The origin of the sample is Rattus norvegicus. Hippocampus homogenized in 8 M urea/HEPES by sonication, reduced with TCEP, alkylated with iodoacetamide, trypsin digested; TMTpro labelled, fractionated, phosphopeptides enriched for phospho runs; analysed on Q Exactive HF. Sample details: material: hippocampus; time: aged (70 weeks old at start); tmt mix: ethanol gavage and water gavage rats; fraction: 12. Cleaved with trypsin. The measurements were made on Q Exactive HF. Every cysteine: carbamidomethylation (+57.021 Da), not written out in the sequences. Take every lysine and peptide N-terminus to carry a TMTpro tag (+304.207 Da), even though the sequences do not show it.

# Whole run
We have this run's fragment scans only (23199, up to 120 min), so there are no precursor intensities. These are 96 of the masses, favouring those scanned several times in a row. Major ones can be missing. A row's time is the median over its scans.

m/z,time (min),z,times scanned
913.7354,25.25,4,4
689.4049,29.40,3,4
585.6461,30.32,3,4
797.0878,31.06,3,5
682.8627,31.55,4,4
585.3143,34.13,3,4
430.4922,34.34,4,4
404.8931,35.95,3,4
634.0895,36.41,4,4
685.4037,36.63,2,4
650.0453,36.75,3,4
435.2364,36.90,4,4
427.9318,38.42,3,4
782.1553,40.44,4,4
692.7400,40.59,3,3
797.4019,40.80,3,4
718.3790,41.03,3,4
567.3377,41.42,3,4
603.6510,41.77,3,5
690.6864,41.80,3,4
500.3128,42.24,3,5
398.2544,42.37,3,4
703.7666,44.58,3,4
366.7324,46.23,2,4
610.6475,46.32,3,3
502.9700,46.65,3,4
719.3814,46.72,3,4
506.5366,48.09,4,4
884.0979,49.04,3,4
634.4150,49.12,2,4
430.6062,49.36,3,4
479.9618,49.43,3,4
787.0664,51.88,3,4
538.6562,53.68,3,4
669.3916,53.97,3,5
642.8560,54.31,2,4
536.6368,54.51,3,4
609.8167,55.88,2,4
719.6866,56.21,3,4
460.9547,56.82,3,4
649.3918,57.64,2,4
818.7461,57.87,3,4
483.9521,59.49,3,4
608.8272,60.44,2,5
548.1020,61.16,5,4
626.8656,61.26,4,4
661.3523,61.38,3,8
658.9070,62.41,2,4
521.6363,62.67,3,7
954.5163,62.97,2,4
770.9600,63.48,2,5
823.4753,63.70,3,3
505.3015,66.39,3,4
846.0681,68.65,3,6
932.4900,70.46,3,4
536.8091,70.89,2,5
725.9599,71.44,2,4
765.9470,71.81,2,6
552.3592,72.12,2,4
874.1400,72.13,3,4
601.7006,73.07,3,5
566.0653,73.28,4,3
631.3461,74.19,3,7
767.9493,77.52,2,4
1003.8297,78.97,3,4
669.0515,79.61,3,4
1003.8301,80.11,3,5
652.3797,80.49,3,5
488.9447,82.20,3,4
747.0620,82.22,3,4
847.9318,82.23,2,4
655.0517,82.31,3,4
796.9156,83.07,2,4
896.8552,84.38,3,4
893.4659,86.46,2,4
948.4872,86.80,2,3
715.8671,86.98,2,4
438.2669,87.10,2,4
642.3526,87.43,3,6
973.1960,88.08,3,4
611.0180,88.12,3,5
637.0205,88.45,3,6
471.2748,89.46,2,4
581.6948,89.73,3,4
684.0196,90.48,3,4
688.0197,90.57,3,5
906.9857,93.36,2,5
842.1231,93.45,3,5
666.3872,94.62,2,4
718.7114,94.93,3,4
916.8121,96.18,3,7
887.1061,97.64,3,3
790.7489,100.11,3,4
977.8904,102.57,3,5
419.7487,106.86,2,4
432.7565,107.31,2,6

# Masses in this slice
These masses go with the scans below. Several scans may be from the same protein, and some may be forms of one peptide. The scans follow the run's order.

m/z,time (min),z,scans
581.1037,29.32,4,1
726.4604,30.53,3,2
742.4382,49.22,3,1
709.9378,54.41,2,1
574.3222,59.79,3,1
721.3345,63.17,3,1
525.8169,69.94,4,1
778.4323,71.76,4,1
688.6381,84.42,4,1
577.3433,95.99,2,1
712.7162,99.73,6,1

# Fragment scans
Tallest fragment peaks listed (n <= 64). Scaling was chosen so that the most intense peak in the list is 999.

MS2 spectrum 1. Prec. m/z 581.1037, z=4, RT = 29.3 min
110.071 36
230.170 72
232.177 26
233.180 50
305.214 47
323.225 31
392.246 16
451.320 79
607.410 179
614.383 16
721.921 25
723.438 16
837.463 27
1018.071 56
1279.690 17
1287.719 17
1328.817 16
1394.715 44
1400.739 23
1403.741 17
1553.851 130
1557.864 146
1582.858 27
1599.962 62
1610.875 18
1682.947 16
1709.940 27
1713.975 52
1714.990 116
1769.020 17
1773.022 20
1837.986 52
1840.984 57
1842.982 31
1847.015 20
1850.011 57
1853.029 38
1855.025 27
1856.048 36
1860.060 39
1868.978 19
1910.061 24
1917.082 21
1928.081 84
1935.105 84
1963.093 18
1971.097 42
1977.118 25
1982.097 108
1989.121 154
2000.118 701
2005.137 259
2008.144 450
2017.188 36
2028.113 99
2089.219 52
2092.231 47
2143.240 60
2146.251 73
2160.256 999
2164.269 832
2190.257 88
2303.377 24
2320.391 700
Fragment matches: nothing assigned
Possible identities: unidentified

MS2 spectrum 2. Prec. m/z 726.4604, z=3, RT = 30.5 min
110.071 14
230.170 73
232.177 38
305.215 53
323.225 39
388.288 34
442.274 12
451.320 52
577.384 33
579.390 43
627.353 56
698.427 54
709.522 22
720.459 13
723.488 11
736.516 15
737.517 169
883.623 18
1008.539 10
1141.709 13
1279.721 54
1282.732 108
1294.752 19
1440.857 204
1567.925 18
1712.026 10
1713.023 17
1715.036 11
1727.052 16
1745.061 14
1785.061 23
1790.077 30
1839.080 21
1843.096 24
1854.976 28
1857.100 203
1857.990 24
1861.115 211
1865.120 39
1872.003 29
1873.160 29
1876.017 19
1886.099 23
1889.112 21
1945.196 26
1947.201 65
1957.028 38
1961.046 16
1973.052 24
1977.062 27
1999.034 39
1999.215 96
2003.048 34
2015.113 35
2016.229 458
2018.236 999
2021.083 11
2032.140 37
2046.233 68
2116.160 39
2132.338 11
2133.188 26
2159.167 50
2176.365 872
Fragment matches: 451.320 y1 +K, 883.623 y2 +K, 1141.709 y4 +EE, 1440.857 y7 +PTT, 737.517 b1 +K, 1294.752 b6, 1727.052 b7 +K, 709.522 a1, 720.459 parent-H2O 3+, 305.215 cleaved tag
Possible identities:
* KPTTEEKK	good
Source protein: Large ribosomal subunit protein uL4 (Rpl4, P50878)

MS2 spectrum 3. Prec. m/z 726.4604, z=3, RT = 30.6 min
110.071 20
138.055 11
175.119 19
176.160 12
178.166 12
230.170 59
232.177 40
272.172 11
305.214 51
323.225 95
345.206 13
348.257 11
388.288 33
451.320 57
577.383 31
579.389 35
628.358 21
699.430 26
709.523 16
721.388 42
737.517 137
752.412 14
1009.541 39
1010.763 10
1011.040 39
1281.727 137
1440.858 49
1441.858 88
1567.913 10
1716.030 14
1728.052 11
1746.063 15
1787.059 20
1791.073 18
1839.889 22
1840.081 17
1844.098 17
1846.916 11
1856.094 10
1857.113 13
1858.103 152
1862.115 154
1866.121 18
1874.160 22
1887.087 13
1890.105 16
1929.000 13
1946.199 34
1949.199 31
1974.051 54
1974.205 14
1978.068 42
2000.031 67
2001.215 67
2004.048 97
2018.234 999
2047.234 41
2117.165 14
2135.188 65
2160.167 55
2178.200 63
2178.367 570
Same precursor as scan 2 and at about the same time. The peaks in common include scan 2's b1, y1 and y7.
Fragment matches: 451.320 y1 +K, 1440.858 y7, 737.517 b1 +K, 709.523 a1, 305.214 cleaved tag
Possible identities:
* KPTTEEKK	good
Source protein: Large ribosomal subunit protein uL4 (Rpl4, P50878)

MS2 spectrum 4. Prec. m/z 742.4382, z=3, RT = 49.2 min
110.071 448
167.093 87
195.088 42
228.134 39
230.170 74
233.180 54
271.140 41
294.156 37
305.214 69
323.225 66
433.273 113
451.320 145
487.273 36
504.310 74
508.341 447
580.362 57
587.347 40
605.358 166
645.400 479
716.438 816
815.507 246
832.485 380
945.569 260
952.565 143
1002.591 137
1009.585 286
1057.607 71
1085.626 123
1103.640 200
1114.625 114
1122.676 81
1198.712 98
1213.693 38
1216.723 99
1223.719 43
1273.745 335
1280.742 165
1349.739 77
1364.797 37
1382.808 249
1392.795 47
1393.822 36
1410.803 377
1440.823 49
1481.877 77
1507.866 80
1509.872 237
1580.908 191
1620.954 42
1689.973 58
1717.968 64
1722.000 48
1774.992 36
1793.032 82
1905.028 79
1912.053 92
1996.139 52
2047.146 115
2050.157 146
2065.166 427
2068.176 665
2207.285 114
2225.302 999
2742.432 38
Fragment matches: 451.320 y1 +K, 508.341 y2 +G, 645.400 y3 +H, 716.438 y4 +A, 815.507 y5 +V, 952.565 y6 +H, 1009.585 y7 +G, 1122.676 y8 +I, 1223.719 y9 +T, 1280.742 y10 +G, 1393.822 y11 +I, 1507.866 y12 +N, 1620.954 y13 +I, 1722.000 y14 +T, 1793.032 y15 +A, 433.273 b1 +Q, 504.310 b2 +A, 605.358 b3 +T, 832.485 b5 +IN, 945.569 b6 +I, 1002.591 b7 +G, 1103.640 b8 +T, 1216.723 b9 +I, 1273.745 b10 +G, 1410.803 b11 +H, 1509.872 b12 +V, 1580.908 b13 +A, 1717.968 b14 +H, 1774.992 b15 +G, 587.347 b3-H2O, 1085.626 b8-H2O, 1198.712 b9-H2O, 1392.795 b11-H2O, 1382.808 a11, 1481.877 a12, 1689.973 a14, 2225.302 parent, 167.093 internal GH-CO, 195.088 internal GH, 228.134 internal IN, 294.156 internal GHV, 110.071 Imm-H, 305.214 cleaved tag
Possible identities:
* QATINIGTIGHVAHGK	firm
Source protein: Eukaryotic translation initiation factor 2 subunit 3, X-linked (Eif2s3, P81795) (or a close relative)

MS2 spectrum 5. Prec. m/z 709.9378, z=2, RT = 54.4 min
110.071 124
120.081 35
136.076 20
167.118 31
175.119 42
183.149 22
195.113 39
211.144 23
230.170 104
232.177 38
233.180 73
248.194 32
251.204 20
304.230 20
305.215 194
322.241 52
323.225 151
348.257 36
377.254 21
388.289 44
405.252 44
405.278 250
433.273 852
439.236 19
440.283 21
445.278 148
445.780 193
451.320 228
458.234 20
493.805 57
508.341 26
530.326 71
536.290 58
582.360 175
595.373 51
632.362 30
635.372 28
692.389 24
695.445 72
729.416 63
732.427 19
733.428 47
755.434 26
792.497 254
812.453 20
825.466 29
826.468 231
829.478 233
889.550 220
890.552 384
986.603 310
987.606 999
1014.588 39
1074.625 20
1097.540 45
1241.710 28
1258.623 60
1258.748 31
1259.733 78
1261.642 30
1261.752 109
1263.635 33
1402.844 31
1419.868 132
Fragment matches: 451.320 y1 +K, 582.360 y2 +M, 695.445 y3 +L, 792.497 y4 +P, 889.550 y5 +P, 445.278 y5 2+, 986.603 y6 +P, 493.805 y6 2+, 433.273 b1 +Q, 530.326 b2 +P, 405.278 a1, 405.252 internal PPPL, 439.236 internal PPLM, 536.290 internal PPPLM, 305.215 cleaved tag
Possible identities:
* QPPPLMK	firm
Source protein: Tumor protein p53-inducible protein 11 (Tp53i11, B3DMA0)

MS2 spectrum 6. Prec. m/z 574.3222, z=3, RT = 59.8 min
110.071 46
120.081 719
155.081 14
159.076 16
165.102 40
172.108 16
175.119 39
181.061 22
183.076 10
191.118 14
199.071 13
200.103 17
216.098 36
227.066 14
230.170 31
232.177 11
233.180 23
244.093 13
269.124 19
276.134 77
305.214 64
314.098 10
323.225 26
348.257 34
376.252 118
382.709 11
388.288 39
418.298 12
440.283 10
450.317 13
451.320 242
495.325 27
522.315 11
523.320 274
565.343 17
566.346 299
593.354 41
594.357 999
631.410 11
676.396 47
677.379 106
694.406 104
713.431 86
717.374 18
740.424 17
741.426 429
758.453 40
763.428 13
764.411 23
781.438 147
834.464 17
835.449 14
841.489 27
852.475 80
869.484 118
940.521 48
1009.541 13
Fragment matches: 451.320 y1 +K, 566.346 y2 +D, 694.406 y3 +Q, 781.438 y4 +S, 852.475 y5 +A, 376.252 b1 +A, 523.320 b2 +F, 594.357 b3 +A, 741.426 b4 +F, 869.484 b5 +Q, 940.521 b6 +A, 676.396 y3-H2O, 677.379 y3-NH3, 763.428 y4-H2O, 764.411 y4-NH3, 382.709 y4-NH3 2+, 834.464 y5-H2O, 835.449 y5-NH3, 1009.541 b7-H2O, 348.257 a1, 495.325 a2, 713.431 a4, 841.489 a5, 159.076 internal AS, 172.108 internal QA-CO, 200.103 internal QA, 216.098 internal SQ, 244.093 internal QD, 276.134 internal FQ, 120.081 Imm-F, 305.214 cleaved tag
Possible identities:
* AFAFQASQDK	firm
Source protein: E3 ubiquitin-protein ligase makorin-2 (Mkrn2, Q5XI23)

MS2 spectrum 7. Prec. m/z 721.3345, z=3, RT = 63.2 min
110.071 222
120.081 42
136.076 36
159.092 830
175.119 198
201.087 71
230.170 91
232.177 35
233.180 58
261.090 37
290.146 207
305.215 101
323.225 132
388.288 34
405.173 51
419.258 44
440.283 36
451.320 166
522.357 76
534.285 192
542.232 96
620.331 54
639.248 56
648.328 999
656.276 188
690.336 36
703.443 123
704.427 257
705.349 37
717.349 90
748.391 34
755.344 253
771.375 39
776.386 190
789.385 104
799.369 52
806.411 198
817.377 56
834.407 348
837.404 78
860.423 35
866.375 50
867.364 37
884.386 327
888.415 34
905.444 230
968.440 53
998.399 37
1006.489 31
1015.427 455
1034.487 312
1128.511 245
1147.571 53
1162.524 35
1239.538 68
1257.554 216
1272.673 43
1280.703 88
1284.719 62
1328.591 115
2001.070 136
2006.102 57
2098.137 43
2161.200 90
Fragment matches: 175.119 y1 +R, 290.146 y2 +D, 405.173 y3 +D, 542.232 y4 +H, 656.276 y5 +N, 755.344 y6 +V, 884.386 y7 +E, 1015.427 y8 +M, 1128.511 y9 +L, 1257.554 y10 +E, 1328.591 y11 +A, 419.258 b2 +GG, 534.285 b3 +D, 648.328 b4 +N, 834.407 b5 +W, 905.444 b6 +A, 1034.487 b7 +E, 1147.571 b8 +L, 639.248 y5-NH3, 866.375 y7-H2O, 867.364 y7-NH3, 998.399 y8-NH3, 1239.538 y10-H2O, 817.377 b5-NH3, 888.415 b6-NH3, 620.331 a4, 806.411 a5, 1006.489 a7, 201.087 internal AE, 261.090 internal ME, 110.071 Imm-H, 159.092 Imm-W, 305.215 cleaved tag
Possible identities:
* GGDNWAELMEVNHDDR	firm
Source protein: Ankyrin repeat domain 13a (Ankrd13a, A0A8I5ZL63)

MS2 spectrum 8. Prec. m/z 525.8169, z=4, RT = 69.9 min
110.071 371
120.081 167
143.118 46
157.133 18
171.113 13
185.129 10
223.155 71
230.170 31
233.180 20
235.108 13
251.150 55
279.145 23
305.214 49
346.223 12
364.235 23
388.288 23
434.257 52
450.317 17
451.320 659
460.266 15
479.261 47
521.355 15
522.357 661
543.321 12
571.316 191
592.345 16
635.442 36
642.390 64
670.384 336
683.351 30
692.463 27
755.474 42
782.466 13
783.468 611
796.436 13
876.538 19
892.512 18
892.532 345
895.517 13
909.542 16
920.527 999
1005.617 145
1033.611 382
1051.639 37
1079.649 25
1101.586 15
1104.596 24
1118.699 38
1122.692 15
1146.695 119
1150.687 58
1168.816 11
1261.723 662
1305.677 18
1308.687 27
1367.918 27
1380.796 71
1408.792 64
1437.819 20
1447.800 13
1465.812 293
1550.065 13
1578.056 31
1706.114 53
Fragment matches: 451.320 y1 +K, 522.357 y2 +A, 635.442 y3 +L, 692.463 y4 +G, 434.257 b1 +E, 571.316 b2 +H, 670.384 b3 +V, 783.468 b4 +I, 920.527 b5 +H, 1033.611 b6 +I, 1146.695 b7 +I, 1261.723 b8 +D, 1408.792 b9 +F, 1465.812 b10 +G, 1447.800 b10-H2O, 543.321 a2, 642.390 a3, 755.474 a4, 892.532 a5, 1005.617 a6, 1118.699 a7, 1380.796 a9, 1437.819 a10, 143.118 internal GL-CO, 157.133 internal LA-CO, 171.113 internal GL, 185.129 internal LA, 223.155 internal IH-CO, 251.150 internal IH, 364.235 internal IHI, 479.261 internal HIID, 110.071 Imm-H, 120.081 Imm-F, 305.214 cleaved tag
Possible identities:
* EHVIHIIDFGLAK	firm
Source protein: Casein kinase I isoform gamma-1 (Csnk1g1, Q62761)

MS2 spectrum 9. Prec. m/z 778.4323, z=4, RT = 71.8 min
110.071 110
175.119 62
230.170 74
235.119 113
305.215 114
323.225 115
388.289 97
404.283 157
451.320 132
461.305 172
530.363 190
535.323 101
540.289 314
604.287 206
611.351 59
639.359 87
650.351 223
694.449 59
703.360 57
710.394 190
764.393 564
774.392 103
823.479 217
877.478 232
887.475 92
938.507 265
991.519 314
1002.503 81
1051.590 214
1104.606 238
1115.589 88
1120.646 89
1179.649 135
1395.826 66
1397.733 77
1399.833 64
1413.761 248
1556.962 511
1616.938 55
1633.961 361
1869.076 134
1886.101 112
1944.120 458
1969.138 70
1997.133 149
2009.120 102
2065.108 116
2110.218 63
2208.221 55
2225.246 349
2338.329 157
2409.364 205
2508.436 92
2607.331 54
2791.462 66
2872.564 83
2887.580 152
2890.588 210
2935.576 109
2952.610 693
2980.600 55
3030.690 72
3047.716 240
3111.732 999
Fragment matches: 175.119 y1 +R, 604.287 y5, 703.360 y6 +V, 774.392 y7 +A, 887.475 y8 +I, 1002.503 y9 +D, 1115.589 y10 +I, 404.283 b1 +V, 535.323 b2 +M, 650.351 b3 +D, 764.393 b4 +N, 877.478 b5 +L, 991.519 b6 +N, 1104.606 b7 +L, 1633.961 b9 +PK, 540.289 y5-CH4SO, 639.359 y6-CH4SO, 710.394 y7-CH4SO, 823.479 y8-CH4SO, 938.507 y9-CH4SO, 1179.649 y11-CH4SO, 1413.761 y13-CH4SO, 1051.590 y16-H2O 2+, 1616.938 b9-NH3, 110.071 Imm-H, 305.215 cleaved tag
Possible identities:
* VMDNLNLPKPHQIDIAVPANM(ox)R	firm
Source protein: Persulfide dioxygenase ETHE1, mitochondrial (Ethe1, A6J903)

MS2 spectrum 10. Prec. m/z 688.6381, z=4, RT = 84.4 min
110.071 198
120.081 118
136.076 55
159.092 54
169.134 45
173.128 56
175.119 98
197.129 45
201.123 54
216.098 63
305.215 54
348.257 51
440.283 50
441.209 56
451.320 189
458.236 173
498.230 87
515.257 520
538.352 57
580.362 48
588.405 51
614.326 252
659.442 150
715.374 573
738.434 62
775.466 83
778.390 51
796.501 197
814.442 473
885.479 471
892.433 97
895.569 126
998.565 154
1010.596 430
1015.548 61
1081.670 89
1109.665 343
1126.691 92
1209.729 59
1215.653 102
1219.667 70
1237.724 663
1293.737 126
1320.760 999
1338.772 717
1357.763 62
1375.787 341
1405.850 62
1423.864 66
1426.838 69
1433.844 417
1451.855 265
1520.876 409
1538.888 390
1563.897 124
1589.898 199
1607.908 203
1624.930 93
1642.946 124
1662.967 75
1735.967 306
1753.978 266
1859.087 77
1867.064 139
Fragment matches: 175.119 y1 +R, 458.236 y4 +PGE, 515.257 y5 +G, 614.326 y6 +V, 715.374 y7 +T, 814.442 y8 +V, 885.479 y9 +A, 998.565 y10 +L, 588.405 b3 +AVL, 659.442 b4 +A, 796.501 b5 +H, 895.569 b6 +V, 1010.596 b7 +D, 1109.665 b8 +V, 1237.724 b9 +Q, 1338.772 b10 +T, 1451.855 b11 +L, 1538.888 b12 +S, 1753.978 b14 +SQ, 1867.064 b15 +L, 441.209 y4-NH3, 498.230 y5-NH3, 1320.760 b10-H2O, 1433.844 b11-H2O, 1520.876 b12-H2O, 1607.908 b13-H2O, 1735.967 b14-H2O, 348.257 a1, 1081.670 a8, 1209.729 a9, 1423.864 a11, 173.128 internal LS-CO, 201.123 internal LS, 216.098 internal SQ, 110.071 Imm-H, 305.215 cleaved tag
Possible identities:
* AVLAHVDVQTLSSQLAVTVGPGER	firm
Source protein: Immunoglobulin superfamily member 8 (Igsf8, A0A8I6ANQ3)

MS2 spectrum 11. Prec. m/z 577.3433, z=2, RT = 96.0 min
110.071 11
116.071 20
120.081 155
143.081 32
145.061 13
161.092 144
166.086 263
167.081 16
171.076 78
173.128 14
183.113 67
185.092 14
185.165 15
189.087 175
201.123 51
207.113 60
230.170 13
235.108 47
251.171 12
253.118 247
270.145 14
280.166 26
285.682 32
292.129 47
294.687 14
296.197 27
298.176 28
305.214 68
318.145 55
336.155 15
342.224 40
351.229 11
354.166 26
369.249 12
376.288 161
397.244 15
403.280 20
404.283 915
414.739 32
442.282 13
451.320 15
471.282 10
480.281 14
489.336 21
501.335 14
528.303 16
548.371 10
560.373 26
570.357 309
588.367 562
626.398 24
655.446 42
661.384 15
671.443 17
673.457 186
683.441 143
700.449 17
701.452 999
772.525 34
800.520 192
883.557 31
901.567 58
Fragment matches: 166.086 y1 +F, 253.118 y2 +S, 354.166 y3 +T, 404.283 b1 +V, 501.335 b2 +P, 588.367 b3 +S, 701.452 b4 +L, 800.520 b5 +V, 901.567 b6 +T, 235.108 y2-H2O, 336.155 y3-H2O, 570.357 b3-H2O, 683.441 b4-H2O, 883.557 b6-H2O, 376.288 a1, 560.373 a3, 673.457 a4, 772.525 a5, 161.092 internal TS-CO, 167.081 internal PS-H2O, 171.076 internal TS-H2O, 173.128 internal SL-CO, 183.113 internal SL-H2O, 185.092 internal PS, 189.087 internal TS, 201.123 internal SL, 280.166 internal PSL-H2O, 298.176 internal PSL, 397.244 internal PSLV, 120.081 Imm-F, 305.214 cleaved tag
Possible identities:
* VPSLVTSF	firm
Source protein: Glutathione S-transferase omega-1 (Gsto1, Q9Z339)

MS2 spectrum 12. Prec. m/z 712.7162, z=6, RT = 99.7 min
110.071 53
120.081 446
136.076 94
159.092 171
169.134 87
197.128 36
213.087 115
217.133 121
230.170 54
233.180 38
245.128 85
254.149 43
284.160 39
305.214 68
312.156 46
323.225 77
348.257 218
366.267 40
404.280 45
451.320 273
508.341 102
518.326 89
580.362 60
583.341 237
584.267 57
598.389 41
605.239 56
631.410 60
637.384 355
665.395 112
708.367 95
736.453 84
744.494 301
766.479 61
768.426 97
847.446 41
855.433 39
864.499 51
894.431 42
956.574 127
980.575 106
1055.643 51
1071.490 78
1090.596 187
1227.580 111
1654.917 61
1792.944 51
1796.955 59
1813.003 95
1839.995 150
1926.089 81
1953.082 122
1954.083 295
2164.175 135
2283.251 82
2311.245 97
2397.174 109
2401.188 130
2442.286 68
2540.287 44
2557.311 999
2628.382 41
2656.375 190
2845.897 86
Fragment matches: nothing assigned
Possible identities: unknown

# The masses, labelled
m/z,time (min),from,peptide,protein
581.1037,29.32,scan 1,unknown,-
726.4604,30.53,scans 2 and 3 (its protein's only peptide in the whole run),KPTTEEKK,Rpl4 (rests on one peptide)
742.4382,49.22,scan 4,QATINIGTIGHVAHGK,Eif2s3 (or a close relative)
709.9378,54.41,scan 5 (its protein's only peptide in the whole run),QPPPLMK,Tp53i11 (rests on one peptide)
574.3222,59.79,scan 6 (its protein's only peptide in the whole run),AFAFQASQDK,Mkrn2 (rests on one peptide)
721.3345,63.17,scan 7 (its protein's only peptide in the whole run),GGDNWAELMEVNHDDR,Ankrd13a (rests on one peptide)
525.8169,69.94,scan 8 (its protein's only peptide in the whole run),EHVIHIIDFGLAK,Csnk1g1 (rests on one peptide)
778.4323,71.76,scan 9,VMDNLNLPKPHQIDIAVPANM(ox)R,Ethe1
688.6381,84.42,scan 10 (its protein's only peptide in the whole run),AVLAHVDVQTLSSQLAVTVGPGER,Igsf8 (rests on one peptide)
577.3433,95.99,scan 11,VPSLVTSF,Gsto1
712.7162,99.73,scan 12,unknown,-